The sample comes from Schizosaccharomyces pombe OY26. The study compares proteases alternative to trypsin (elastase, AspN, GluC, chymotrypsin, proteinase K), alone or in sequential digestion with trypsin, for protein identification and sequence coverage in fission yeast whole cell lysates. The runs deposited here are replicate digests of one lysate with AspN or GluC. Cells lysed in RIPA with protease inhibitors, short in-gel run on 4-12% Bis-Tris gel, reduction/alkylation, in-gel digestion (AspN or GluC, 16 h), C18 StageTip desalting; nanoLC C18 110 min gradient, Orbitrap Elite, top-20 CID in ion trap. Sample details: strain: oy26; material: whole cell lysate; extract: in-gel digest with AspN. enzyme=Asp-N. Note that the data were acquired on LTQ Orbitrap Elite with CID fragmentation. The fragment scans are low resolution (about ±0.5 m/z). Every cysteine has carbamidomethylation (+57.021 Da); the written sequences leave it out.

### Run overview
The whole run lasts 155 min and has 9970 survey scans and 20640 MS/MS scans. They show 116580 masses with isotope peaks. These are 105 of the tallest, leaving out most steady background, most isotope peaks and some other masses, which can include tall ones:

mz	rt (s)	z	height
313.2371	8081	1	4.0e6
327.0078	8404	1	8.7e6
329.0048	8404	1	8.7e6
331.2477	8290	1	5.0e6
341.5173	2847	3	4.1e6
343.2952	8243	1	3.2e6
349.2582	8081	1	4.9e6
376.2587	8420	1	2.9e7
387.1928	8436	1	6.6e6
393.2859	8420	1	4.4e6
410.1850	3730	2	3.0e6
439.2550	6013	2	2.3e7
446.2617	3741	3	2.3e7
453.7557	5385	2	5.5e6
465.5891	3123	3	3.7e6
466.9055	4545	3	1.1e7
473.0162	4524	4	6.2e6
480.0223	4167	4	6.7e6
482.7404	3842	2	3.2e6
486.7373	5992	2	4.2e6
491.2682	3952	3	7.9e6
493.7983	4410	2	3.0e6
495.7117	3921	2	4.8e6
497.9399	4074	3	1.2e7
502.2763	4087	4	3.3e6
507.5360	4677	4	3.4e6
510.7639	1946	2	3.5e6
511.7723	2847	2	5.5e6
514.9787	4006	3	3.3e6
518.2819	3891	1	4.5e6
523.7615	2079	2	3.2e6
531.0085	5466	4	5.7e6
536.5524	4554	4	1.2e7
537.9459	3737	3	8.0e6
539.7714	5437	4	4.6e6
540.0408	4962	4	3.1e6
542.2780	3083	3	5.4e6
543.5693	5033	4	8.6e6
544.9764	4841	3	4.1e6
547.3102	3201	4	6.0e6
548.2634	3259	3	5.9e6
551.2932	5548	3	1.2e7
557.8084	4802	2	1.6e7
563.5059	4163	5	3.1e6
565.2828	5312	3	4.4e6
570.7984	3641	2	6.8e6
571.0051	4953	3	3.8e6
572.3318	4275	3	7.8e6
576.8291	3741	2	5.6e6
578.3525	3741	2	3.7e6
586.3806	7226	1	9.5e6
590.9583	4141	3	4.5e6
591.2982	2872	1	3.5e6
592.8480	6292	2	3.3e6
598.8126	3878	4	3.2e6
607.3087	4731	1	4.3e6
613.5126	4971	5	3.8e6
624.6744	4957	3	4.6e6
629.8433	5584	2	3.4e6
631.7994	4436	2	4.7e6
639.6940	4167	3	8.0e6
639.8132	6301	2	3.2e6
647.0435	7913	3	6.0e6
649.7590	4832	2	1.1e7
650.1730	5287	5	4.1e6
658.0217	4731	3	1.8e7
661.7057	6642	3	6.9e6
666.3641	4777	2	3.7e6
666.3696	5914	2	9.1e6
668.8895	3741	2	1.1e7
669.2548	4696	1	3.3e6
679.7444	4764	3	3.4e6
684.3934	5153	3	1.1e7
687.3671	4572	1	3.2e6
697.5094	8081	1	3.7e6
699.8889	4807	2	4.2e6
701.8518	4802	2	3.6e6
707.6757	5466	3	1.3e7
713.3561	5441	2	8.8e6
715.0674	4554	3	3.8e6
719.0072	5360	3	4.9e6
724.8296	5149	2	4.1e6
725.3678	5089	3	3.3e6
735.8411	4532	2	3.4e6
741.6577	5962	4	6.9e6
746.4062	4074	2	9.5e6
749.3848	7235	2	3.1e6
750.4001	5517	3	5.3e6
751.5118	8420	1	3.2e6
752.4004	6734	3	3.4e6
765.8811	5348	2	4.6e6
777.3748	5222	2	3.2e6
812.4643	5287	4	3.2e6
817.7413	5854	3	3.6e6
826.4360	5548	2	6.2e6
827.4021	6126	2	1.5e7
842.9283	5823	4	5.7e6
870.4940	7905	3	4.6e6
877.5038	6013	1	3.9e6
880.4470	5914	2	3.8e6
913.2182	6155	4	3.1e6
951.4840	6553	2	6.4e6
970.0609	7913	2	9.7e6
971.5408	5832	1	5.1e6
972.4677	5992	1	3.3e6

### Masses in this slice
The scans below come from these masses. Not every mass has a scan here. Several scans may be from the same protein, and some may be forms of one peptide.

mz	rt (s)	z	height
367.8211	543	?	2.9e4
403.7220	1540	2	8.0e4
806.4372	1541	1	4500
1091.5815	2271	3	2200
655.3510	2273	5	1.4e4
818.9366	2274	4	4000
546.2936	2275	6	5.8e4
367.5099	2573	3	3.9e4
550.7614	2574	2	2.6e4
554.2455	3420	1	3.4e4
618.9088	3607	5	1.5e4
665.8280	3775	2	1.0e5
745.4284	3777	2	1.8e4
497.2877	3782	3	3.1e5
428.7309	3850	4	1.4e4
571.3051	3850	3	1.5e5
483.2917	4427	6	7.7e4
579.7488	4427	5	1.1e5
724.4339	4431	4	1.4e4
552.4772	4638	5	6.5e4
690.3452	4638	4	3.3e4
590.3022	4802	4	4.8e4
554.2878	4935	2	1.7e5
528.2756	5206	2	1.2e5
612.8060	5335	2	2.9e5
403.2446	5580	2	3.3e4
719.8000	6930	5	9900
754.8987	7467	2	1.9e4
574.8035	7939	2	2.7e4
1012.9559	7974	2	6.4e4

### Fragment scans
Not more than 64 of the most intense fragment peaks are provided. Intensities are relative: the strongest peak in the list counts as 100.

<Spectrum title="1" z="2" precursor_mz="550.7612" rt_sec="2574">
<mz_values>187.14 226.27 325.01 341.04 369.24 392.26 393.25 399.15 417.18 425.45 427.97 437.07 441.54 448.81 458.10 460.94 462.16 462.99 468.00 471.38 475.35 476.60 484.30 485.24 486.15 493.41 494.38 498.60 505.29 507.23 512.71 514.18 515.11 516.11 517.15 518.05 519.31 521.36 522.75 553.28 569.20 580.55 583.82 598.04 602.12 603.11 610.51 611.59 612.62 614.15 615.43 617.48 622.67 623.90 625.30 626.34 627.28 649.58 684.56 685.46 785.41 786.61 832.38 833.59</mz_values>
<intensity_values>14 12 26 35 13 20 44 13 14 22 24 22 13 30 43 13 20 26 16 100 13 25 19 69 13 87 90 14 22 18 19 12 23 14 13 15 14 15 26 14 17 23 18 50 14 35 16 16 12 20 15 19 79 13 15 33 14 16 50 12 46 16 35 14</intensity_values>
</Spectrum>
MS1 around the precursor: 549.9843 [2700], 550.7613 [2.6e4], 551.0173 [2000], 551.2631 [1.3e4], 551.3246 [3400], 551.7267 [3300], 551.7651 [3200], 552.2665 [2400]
Best hit: DAETMQRHL, probability 99%
Protein: Eukaryotic translation initiation factor 3 subunit A (tif32, O74760)
Explained peaks:
- 425.45: y3
- 553.28: y4
- 684.56: y5
- 785.41: y6
- 393.25: y6++
- 458.10: y7++
- 493.41: y8++
- 187.14: b2
- 417.18: b4
- 832.38: b7
- 399.15: b4-H2O
- 685.46: y5 isotope

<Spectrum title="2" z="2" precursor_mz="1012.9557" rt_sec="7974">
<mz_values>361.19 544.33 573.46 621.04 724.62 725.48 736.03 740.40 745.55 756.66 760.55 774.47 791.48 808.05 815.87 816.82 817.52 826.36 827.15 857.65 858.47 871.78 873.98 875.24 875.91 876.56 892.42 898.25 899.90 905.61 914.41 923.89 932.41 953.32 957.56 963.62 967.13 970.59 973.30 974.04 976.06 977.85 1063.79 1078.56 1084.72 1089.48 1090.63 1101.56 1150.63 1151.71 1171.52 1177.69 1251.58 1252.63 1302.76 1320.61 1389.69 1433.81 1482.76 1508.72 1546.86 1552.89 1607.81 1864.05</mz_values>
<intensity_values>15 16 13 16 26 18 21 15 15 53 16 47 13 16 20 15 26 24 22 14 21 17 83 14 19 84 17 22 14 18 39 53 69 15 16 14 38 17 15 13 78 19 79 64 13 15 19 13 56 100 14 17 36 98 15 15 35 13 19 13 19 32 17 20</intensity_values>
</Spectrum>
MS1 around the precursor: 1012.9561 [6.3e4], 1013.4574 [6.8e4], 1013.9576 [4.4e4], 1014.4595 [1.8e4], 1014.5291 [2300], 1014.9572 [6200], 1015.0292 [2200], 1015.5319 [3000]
Best hit: DDLEATETPESIMMSLVSG, probability 90%
Protein: Eukaryotic translation initiation factor 3 subunit A (tif32, O74760)
Explained peaks:
- 724.62: y7
- 1150.63: y11
- 1251.58: y12
- 1552.89: y15
- 544.33: b5
- 774.47: b7
- 1101.56: b10
- 857.65: b8-H2O

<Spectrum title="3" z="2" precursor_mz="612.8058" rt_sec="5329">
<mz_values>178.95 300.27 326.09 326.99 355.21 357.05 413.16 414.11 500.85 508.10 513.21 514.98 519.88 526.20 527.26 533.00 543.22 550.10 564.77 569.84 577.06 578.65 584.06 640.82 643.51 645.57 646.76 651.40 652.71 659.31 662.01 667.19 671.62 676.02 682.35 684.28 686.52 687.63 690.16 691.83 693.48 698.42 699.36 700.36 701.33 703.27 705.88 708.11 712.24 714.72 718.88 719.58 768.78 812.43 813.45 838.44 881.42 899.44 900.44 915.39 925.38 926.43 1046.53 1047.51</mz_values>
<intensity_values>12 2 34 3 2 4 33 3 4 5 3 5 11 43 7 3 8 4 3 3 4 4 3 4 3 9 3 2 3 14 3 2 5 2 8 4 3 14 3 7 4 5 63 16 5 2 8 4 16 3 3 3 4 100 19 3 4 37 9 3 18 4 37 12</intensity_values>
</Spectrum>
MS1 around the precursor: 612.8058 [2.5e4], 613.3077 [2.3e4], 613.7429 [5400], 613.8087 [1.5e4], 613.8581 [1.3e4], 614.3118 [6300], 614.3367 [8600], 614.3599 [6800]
Best hit: DAISRGVLSFC, probability 99%
Protein: Eukaryotic translation initiation factor 3 subunit A (tif32, O74760)
Explained peaks:
- 178.95: y1
- 326.09: y2
- 413.16: y3
- 526.20: y4
- 838.44: y7
- 925.38: y8
- 519.88: y9++
- 300.27: b3
- 543.22: b5
- 699.36: b7
- 812.43: b8
- 899.44: b9
- 1046.53: b10
- 508.10: y4-H2O
- 881.42: b9-H2O
- 414.11: y3 isotope
- 527.26: y4 isotope
- 700.36: b7 isotope
- 813.45: b8 isotope
- 900.44: b9 isotope
- 926.43: y8 isotope
- 1047.51: b10 isotope

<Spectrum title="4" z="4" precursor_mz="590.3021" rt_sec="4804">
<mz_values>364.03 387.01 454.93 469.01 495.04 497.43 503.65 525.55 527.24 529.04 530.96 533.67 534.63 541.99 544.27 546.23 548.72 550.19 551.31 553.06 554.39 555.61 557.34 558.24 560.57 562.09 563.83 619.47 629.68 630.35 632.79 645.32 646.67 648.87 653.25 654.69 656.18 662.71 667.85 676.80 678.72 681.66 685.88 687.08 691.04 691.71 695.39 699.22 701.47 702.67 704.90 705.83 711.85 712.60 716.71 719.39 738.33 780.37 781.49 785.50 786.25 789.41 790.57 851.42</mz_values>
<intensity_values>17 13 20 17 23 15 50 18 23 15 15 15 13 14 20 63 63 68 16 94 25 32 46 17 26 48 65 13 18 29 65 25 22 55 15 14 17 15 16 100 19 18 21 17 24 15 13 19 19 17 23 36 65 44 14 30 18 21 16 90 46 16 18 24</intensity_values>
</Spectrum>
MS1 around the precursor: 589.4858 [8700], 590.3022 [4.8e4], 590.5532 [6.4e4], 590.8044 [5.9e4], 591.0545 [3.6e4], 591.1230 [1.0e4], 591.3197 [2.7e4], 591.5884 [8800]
Best hit: DKKAFAQFASYIHAYKQNID, probability 99%
Protein: Eukaryotic translation initiation factor 3 subunit A (tif32, O74760)
Explained peaks:
- 780.37: y6
- 851.42: y7
- 632.79: y10++
- 711.85: y12++
- 785.50: y13++
- 705.83: y18+++
- 789.41: b7
- 685.88: b12++

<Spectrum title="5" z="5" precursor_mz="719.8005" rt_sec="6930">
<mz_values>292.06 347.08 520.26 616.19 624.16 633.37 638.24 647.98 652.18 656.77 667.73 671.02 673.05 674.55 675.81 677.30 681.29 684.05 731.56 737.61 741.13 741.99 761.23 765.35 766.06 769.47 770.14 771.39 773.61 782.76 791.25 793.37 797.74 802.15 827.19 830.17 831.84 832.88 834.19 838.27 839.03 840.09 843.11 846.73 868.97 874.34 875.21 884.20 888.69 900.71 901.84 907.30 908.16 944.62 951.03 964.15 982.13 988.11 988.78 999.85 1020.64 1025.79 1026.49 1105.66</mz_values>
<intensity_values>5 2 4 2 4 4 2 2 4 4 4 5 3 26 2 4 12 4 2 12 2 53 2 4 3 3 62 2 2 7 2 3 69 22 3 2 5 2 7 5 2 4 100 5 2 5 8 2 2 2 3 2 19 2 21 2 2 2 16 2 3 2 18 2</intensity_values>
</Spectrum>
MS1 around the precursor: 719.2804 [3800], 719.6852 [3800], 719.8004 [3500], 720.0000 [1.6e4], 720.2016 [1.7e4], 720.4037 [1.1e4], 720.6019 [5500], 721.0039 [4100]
Best hit: DLYQILEVEFHPLSICKKLQPIIKRLAESN, probability 80% / none of these, probability 20%
Protein: Eukaryotic translation initiation factor 3 subunit A (tif32, O74760), if the peptide is right
Explained peaks:
- 520.26: b4
- 633.37: b5
- 875.21: b7
- 843.11: b14++

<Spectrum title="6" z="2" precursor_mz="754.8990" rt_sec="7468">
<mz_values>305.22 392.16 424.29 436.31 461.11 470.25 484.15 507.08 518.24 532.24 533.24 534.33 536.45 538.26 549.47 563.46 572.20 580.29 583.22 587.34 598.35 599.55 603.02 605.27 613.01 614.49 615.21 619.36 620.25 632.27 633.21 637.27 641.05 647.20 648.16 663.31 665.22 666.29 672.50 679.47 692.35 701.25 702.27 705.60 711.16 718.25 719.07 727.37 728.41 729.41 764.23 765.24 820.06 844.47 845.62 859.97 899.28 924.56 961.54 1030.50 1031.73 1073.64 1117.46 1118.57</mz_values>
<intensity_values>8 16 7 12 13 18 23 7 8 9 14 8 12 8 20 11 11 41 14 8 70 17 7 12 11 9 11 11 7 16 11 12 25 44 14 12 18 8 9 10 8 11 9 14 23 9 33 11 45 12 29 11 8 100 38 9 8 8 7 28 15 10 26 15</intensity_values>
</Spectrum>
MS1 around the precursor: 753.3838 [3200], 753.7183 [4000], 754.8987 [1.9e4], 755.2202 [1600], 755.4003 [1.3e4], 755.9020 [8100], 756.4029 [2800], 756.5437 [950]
Best hit: DLYSWVPVLNRF, probability 99%
Protein: E3 ubiquitin-protein ligase ptr1 (ptr1, O13834)
Explained peaks:
- 436.31: y3
- 844.47: y7
- 1030.50: y8
- 1117.46: y9
- 641.05: y10++
- 392.16: b3
- 665.22: b5
- 764.23: b6
- 1073.64: b9
- 532.24: y4-NH3
- 461.11: b4-H2O
- 647.20: b5-H2O
- 637.27: a5
- 666.29: b5 isotope
- 765.24: b6 isotope
- 845.62: y7 isotope
- 1118.57: y9 isotope

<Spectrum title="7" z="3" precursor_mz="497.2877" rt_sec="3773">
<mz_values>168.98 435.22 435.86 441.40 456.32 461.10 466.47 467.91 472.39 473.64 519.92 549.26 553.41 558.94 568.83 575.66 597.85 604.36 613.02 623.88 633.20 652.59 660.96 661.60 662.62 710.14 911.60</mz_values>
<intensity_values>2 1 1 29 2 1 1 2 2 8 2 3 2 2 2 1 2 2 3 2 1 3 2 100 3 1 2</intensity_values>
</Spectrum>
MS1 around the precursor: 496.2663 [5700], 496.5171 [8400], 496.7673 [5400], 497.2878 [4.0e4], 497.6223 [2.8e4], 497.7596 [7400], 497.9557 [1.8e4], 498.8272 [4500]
Best hit: APPQGKPENVLRLA, probability 99%
Protein: Eukaryotic translation initiation factor 3 subunit A (tif32, O74760)
Explained peaks:
- 472.39: y4
- 911.60: y8
- 549.26: y10++
- 613.02: y11++
- 661.60: y12++
- 441.40: y12+++
- 473.64: y13+++
- 168.98: b2
- 652.59: y12-H2O++

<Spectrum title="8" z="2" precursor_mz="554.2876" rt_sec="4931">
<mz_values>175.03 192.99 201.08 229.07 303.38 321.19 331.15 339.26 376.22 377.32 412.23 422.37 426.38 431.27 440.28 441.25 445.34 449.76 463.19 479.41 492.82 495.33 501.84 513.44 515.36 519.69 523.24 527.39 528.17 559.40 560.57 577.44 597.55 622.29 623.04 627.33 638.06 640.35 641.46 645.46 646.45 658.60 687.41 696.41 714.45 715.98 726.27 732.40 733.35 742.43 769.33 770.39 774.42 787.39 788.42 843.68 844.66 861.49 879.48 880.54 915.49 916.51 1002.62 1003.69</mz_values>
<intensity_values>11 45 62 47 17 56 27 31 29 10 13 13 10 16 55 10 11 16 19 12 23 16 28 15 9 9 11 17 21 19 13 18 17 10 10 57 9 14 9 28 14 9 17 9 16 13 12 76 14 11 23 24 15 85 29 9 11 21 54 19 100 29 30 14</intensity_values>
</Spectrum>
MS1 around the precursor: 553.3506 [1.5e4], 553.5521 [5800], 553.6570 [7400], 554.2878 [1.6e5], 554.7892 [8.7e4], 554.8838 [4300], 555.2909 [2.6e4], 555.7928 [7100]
Best hit: DLFSNPIKSS, probability 99%
Protein: Eukaryotic translation initiation factor 3 subunit A (tif32, O74760)
Explained peaks:
- 192.99: y2
- 321.19: y3
- 645.46: y6
- 732.40: y7
- 879.48: y8
- 440.28: y8++
- 229.07: b2
- 376.22: b3
- 463.19: b4
- 787.39: b7
- 915.49: b8
- 1002.62: b9
- 861.49: y8-H2O
- 769.33: b7-H2O
- 770.39: b7-NH3
- 201.08: a2
- 377.32: b3 isotope
- 646.45: y6 isotope
- 733.35: y7 isotope
- 788.42: b7 isotope
- 880.54: y8 isotope
- 916.51: b8 isotope
- 1003.69: b9 isotope

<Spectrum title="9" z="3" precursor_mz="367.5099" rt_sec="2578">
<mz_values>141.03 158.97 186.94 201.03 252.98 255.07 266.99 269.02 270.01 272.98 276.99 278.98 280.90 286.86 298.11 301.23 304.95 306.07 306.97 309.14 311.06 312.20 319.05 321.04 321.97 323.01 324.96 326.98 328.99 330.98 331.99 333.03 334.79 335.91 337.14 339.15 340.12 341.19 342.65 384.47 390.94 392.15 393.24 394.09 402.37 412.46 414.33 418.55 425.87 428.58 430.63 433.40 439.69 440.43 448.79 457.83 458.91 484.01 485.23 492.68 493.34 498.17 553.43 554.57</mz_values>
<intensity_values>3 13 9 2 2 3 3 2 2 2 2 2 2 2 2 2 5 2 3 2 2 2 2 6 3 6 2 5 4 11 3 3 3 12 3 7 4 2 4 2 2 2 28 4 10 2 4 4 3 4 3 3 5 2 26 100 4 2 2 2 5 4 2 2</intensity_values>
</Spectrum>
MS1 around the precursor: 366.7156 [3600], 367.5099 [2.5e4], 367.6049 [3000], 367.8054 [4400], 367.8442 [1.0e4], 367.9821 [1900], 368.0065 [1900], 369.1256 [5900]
Same neutral mass as scan 1, in a different charge state and at about the same time. Recurring here: that scan's b2, y6++ and y7++.
Best hit: DAETMQRHL, probability 99%
Protein: Eukaryotic translation initiation factor 3 subunit A (tif32, O74760)
Explained peaks:
- 393.24: y6++
- 457.83: y7++
- 186.94: b2
- 448.79: y7-H2O++
- 158.97: a2 or b3++

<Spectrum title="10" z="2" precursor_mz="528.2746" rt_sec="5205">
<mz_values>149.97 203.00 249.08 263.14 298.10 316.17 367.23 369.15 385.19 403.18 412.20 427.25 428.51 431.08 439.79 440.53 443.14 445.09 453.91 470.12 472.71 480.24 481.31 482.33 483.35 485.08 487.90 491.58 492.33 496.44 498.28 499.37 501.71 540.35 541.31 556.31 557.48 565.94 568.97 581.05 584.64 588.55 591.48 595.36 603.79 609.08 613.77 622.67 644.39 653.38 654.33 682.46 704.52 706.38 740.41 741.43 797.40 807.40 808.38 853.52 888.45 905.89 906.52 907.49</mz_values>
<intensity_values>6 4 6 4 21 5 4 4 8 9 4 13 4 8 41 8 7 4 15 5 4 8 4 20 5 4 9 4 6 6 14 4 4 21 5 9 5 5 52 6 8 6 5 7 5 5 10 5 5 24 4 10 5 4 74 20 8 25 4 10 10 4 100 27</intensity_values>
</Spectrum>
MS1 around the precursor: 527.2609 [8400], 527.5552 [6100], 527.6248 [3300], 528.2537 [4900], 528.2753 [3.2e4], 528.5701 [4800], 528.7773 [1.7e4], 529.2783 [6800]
Best hit: DSISLKYVM, probability 99%
Protein: Eukaryotic translation initiation factor 3 subunit A (tif32, O74760)
Explained peaks:
- 249.08: y2
- 412.20: y3
- 540.35: y4
- 653.38: y5
- 740.41: y6
- 853.52: y7
- 427.25: y7++
- 203.00: b2
- 316.17: b3
- 403.18: b4
- 644.39: b6
- 807.40: b7
- 906.52: b8
- 453.91: b8++
- 298.10: b3-H2O
- 385.19: b4-H2O
- 498.28: b5-H2O
- 888.45: b8-H2O
- 499.37: b5-H2O isotope
- 541.31: y4 isotope
- 654.33: y5 isotope
- 741.43: y6 isotope
- 808.38: b7 isotope
- 907.49: b8 isotope

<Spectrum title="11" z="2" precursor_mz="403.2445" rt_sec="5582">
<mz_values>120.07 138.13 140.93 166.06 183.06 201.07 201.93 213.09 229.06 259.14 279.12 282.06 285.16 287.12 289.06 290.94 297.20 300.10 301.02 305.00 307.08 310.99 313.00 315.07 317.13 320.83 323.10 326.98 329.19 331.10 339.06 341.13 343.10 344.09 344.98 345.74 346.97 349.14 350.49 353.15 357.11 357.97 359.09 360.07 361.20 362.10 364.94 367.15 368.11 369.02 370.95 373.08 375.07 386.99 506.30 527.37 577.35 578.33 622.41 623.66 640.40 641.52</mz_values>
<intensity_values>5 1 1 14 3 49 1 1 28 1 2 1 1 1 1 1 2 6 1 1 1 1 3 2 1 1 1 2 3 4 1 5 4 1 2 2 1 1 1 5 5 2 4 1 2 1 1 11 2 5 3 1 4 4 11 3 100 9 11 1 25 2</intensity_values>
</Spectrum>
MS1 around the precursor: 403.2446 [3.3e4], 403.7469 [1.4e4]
Best hit: DLAKVLF, probability 99%
Protein: Inositol hexakisphosphate and diphosphoinositol-pentakisphosphate kinase (asp1, O74429)
Explained peaks:
- 166.06: y1
- 279.12: y2
- 506.30: y4
- 577.35: y5
- 345.74: y6++
- 229.06: b2
- 300.10: b3
- 527.37: b5
- 640.40: b6
- 361.20: y3-NH3
- 622.41: b6-H2O
- 201.07: a2
- 120.07: imm F
- 578.33: y5 isotope
- 641.52: b6 isotope

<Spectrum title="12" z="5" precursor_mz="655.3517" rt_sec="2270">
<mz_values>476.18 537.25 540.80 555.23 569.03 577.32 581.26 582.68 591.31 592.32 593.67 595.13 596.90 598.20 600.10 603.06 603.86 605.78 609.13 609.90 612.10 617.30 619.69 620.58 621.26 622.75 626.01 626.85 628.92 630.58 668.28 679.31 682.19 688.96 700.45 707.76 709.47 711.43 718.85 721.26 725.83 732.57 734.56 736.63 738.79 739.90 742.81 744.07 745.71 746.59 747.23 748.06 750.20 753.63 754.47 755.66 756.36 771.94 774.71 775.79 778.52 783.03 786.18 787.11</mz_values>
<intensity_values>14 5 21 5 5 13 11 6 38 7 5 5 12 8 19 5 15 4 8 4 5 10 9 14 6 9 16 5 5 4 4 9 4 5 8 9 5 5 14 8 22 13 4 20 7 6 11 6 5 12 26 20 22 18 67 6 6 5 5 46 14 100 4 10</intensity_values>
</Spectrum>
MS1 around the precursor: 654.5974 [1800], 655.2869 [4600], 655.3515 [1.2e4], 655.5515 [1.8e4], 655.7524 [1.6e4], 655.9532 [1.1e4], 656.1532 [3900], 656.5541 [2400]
Best hit: DREIFYEREKQRKEVQERKHEQAIK, probability 90%
Protein: Eukaryotic translation initiation factor 3 subunit A (tif32, O74760)
Explained peaks: -

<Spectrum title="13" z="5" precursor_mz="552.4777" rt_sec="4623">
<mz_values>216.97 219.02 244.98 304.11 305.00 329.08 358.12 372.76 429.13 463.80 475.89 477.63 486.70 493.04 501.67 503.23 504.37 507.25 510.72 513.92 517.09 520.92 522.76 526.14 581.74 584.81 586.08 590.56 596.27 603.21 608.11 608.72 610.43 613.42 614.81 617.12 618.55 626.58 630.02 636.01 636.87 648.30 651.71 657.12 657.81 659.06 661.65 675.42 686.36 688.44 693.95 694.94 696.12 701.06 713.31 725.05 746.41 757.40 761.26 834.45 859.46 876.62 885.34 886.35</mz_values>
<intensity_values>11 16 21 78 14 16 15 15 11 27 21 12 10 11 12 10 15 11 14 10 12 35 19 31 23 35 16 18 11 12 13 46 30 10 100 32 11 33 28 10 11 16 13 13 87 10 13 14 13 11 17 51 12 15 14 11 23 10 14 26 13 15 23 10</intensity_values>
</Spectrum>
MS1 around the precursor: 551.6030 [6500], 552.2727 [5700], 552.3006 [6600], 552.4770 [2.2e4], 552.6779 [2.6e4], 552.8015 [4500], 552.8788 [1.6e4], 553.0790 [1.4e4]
Best hit: DKKAFAQFASYIHAYKQNIDDER, probability 99%
Protein: Eukaryotic translation initiation factor 3 subunit A (tif32, O74760)
Explained peaks:
- 304.11: y2
- 761.26: y6
- 626.58: y10++
- 694.94: y11++
- 876.62: y14++
- 584.81: y14+++
- 608.72: y15+++
- 504.37: b9++

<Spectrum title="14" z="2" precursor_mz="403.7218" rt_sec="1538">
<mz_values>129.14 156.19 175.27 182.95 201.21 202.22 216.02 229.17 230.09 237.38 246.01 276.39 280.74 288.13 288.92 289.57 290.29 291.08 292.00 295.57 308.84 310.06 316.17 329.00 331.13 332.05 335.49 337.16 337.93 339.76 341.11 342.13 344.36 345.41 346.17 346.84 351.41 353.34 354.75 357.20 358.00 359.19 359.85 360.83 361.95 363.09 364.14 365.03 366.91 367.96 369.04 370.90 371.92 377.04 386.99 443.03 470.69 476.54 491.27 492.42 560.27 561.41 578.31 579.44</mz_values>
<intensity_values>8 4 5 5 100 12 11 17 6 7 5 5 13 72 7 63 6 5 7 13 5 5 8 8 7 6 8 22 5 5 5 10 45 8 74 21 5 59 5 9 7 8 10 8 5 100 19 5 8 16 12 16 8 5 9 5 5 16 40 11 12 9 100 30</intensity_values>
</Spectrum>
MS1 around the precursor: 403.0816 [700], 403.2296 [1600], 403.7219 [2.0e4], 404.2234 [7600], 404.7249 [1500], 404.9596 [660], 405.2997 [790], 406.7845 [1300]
Best hit: DLSKSRT, probability 95%
Protein: Eukaryotic translation initiation factor 3 subunit A (tif32, O74760)
Explained peaks:
- 363.09: y3
- 491.27: y4
- 578.31: y5
- 289.57: y5++
- 229.17: b2
- 316.17: b3
- 344.36: b6++
- 560.27: y5-H2O
- 201.21: a2
- 288.13: a3
- 346.17: y6++ or y3-NH3
- 364.14: y3 isotope
- 492.42: y4 isotope
- 579.44: y5 isotope

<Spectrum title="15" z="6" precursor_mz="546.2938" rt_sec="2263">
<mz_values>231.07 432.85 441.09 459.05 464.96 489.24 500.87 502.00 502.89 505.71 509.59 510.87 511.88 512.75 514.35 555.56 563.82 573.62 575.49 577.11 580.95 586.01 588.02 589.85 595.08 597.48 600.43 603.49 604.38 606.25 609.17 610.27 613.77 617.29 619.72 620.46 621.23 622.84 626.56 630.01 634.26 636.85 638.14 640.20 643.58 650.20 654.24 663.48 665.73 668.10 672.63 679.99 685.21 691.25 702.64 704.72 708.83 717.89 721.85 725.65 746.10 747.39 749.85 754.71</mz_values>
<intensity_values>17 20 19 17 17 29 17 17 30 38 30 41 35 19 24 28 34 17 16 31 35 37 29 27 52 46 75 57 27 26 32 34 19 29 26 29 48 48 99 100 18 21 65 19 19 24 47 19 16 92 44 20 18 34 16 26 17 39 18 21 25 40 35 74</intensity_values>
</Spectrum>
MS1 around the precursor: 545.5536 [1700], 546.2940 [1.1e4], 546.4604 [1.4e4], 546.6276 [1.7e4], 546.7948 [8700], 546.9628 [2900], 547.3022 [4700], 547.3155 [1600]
Best hit: DREIFYEREKQRKEVQERKHEQAIK, probability 90%
Protein: Eukaryotic translation initiation factor 3 subunit A (tif32, O74760)
Explained peaks:
- 514.35: b4
- 555.56: b8++

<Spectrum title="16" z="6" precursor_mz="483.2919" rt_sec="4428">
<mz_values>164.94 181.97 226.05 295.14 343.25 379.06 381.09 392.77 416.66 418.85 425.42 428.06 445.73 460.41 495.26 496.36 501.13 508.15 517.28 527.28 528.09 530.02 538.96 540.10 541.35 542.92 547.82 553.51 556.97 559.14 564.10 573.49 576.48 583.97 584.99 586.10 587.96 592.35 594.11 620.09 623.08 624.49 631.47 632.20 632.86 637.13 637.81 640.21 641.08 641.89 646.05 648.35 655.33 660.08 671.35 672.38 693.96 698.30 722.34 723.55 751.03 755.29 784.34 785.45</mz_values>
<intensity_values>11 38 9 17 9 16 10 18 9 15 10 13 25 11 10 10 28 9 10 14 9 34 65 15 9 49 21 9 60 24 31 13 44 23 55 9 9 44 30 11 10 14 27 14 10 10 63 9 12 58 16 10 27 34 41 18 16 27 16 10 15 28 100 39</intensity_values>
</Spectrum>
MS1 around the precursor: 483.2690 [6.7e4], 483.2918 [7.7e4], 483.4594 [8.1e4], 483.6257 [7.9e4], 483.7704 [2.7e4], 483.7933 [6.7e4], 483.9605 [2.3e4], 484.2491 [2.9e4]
Best hit: DAKSKNARLALLLNLSKTPTRETLIK, probability 90%
Protein: Eukaryotic translation initiation factor 3 subunit A (tif32, O74760)
Explained peaks:
- 594.11: y10++
- 751.03: y13++
- 538.96: y14+++
- 576.48: y15+++
- 584.99: b11++
- 755.29: b14++
- 530.02: y9++ or b5
- 637.81: y17+++ or y11++
- 698.30: b7-NH3 or b13++

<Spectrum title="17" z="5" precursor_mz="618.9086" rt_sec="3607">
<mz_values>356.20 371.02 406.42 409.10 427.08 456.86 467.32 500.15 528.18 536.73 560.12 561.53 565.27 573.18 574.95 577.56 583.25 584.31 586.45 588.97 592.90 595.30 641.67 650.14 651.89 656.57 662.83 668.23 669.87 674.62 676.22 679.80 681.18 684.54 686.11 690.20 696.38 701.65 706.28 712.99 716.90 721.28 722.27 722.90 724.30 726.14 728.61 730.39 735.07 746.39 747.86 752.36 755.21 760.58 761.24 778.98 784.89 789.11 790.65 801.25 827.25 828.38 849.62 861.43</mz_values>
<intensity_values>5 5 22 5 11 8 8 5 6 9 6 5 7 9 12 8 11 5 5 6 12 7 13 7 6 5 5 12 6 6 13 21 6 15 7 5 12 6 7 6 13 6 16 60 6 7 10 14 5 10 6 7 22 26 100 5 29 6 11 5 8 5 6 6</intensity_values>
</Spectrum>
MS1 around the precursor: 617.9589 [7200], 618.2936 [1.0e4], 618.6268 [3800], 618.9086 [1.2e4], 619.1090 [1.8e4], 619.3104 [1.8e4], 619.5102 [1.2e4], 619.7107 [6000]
Best hit: DHLERAYRREAIPLWEEDAKQQAEH, probability 99%
Protein: Eukaryotic translation initiation factor 3 subunit A (tif32, O74760)
Explained peaks:
- 356.20: y3
- 406.42: y7++
- 592.90: y10++
- 827.25: b20+++
- 722.27: b6 or y6-H2O
- 790.65: y19+++ or y13++

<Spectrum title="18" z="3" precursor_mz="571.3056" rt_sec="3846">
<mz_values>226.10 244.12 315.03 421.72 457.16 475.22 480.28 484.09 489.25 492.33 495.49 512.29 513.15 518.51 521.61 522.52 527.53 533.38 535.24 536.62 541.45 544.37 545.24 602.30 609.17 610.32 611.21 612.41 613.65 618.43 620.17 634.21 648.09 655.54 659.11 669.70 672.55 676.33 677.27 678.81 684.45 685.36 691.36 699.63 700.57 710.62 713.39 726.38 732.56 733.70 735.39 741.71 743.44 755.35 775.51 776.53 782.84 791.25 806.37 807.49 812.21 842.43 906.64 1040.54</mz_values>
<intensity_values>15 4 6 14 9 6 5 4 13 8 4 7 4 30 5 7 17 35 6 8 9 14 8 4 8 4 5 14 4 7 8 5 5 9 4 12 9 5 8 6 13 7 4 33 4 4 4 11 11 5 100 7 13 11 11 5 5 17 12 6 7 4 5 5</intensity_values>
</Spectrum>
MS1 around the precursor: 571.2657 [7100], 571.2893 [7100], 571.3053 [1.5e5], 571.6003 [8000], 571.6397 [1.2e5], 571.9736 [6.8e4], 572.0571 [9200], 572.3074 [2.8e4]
Best hit: DKAYQEAYAKAKNVI, probability 99%
Protein: Eukaryotic translation initiation factor 3 subunit A (tif32, O74760)
Explained peaks:
- 544.37: y5
- 672.55: y6
- 743.44: y7
- 906.64: y8
- 489.25: y9++
- 699.63: y12++
- 533.38: y14+++
- 244.12: b2
- 735.39: b6
- 806.37: b7
- 1040.54: b9
- 684.45: b12++
- 791.25: b14++
- 226.10: b2-H2O
- 732.56: b13-H2O++
- 807.49: b7 isotope

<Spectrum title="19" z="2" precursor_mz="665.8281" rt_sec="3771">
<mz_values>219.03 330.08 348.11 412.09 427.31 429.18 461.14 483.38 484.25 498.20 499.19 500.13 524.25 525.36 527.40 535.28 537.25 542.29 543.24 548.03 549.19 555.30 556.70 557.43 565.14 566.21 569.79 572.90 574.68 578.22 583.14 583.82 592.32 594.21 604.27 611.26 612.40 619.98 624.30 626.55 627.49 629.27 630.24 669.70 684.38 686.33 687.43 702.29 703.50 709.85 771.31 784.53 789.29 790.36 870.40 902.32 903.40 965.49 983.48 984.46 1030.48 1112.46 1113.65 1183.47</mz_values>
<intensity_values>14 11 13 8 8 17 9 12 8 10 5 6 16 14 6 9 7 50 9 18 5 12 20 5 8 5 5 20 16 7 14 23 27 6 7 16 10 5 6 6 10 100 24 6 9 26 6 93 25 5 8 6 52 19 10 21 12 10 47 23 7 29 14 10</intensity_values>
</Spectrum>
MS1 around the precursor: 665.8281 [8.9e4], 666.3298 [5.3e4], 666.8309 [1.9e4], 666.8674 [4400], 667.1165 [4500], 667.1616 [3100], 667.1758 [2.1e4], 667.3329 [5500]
Best hit: DANKLSGPSIEAE, probability 99%
Protein: Eukaryotic translation initiation factor 3 subunit A (tif32, O74760)
Explained peaks:
- 219.03: y2
- 348.11: y3
- 461.14: y4
- 702.29: y7
- 789.29: y8
- 902.32: y9
- 1030.48: y10
- 572.90: y11++
- 429.18: b4
- 542.29: b5
- 629.27: b6
- 686.33: b7
- 870.40: b9
- 983.48: b10
- 1112.46: b11
- 556.70: b11++
- 1183.47: b12
- 592.32: b12++
- 330.08: y3-H2O
- 771.31: y8-H2O
- 412.09: b4-NH3
- 524.25: b5-H2O
- 611.26: b6-H2O
- 965.49: b10-H2O
- 543.24: b5 isotope
- 630.24: b6 isotope
- 687.43: b7 isotope
- 790.36: y8 isotope
- 903.40: y9 isotope
- 984.46: b10 isotope
- 1113.65: b11 isotope

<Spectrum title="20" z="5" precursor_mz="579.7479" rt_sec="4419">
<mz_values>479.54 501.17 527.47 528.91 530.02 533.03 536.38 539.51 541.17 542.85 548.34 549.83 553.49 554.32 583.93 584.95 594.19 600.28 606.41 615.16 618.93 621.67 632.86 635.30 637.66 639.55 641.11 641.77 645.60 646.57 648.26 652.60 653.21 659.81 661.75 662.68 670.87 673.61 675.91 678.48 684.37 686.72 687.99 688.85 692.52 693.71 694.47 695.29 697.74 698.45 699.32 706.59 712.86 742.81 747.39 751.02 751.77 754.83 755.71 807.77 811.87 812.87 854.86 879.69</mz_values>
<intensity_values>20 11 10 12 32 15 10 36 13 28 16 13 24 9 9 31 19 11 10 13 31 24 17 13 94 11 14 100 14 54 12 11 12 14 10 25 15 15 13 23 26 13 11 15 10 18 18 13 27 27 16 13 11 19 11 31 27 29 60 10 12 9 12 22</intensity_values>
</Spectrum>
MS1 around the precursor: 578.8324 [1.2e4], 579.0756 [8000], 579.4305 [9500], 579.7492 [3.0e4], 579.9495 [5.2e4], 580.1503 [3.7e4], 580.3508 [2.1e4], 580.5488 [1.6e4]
Best hit: DAKSKNARLALLLNLSKTPTRETLIK, probability 90%
Protein: Eukaryotic translation initiation factor 3 subunit A (tif32, O74760)
Explained peaks:
- 751.02: y13++
- 584.95: b11++
- 641.77: b12++
- 530.02: y9++ or b5
- 637.66: y11++ or y17+++

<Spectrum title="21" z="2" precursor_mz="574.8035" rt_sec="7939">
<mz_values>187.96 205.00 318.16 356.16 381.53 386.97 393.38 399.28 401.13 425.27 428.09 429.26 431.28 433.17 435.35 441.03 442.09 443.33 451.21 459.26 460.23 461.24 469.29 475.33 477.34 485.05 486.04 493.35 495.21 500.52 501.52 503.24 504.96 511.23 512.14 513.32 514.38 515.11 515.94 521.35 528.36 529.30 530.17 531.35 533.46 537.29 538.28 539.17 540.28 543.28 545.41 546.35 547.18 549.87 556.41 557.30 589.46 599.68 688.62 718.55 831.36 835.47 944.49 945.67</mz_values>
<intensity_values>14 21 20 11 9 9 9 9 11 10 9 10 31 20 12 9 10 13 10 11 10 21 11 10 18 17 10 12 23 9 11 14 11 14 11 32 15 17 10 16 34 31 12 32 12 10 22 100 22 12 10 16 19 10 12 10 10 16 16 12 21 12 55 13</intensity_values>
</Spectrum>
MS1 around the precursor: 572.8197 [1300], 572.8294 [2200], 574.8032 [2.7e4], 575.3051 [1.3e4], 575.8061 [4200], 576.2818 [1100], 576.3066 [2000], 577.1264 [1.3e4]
Best hit: DVVFQELLW, probability 99%
Protein: Inositol hexakisphosphate and diphosphoinositol-pentakisphosphate kinase (asp1, O74429)
Explained peaks:
- 205.00: y1
- 318.16: y2
- 431.28: y3
- 835.47: y6
- 461.24: b4
- 831.36: b7
- 944.49: b8
- 945.67: b8 isotope

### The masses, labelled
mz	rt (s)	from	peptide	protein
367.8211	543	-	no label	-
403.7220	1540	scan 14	DLSKSRT	tif32
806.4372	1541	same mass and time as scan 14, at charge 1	DLSKSRT	tif32
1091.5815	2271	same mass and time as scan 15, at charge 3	DREIFYEREKQRKEVQERKHEQAIK	tif32
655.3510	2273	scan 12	DREIFYEREKQRKEVQERKHEQAIK	tif32
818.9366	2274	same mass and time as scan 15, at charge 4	DREIFYEREKQRKEVQERKHEQAIK	tif32
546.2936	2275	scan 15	DREIFYEREKQRKEVQERKHEQAIK	tif32
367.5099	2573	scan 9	DAETMQRHL	tif32
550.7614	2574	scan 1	DAETMQRHL	tif32
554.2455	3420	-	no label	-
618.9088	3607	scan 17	DHLERAYRREAIPLWEEDAKQQAEH	tif32
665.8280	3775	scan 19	DANKLSGPSIEAE	tif32
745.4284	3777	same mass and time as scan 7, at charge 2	APPQGKPENVLRLA	tif32
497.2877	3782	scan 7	APPQGKPENVLRLA	tif32
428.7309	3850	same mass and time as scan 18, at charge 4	DKAYQEAYAKAKNVI	tif32
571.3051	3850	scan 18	DKAYQEAYAKAKNVI	tif32
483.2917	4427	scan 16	DAKSKNARLALLLNLSKTPTRETLIK	tif32
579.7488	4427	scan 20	DAKSKNARLALLLNLSKTPTRETLIK	tif32
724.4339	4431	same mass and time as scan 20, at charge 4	DAKSKNARLALLLNLSKTPTRETLIK	tif32
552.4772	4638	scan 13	DKKAFAQFASYIHAYKQNIDDER	tif32
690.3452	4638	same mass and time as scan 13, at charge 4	DKKAFAQFASYIHAYKQNIDDER	tif32
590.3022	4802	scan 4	DKKAFAQFASYIHAYKQNID	tif32
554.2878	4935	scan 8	DLFSNPIKSS	tif32
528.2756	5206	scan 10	DSISLKYVM	tif32
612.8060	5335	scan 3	DAISRGVLSFC	tif32
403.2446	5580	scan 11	DLAKVLF	asp1
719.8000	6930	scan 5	DLYQILEVEFHPLSICKKLQPIIKRLAESN (uncertain)	tif32, if the peptide is right
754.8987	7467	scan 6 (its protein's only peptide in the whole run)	DLYSWVPVLNRF	ptr1 (rests on one peptide)
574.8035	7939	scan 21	DVVFQELLW	asp1
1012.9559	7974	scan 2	DDLEATETPESIMMSLVSG	tif32

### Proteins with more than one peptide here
- Scans 1, 2, 3, 4, 7, 8, 9, 10, 12, 13, 14, 15, 16, 17, 18, 19 and 20: 14 peptides of Eukaryotic translation initiation factor 3 subunit A (tif32, O74760). These scans cover residues 2-15, 118-143, 224-232, 327-376, 437-445, 490-499 and 683-770 of its 932 residues. Scan 5 may belong here too.
- Scans 11 and 21: 2 peptides of Inositol hexakisphosphate and diphosphoinositol-pentakisphosphate kinase (asp1, O74429). These scans cover residues 113-121 and 747-753 of its 920 residues.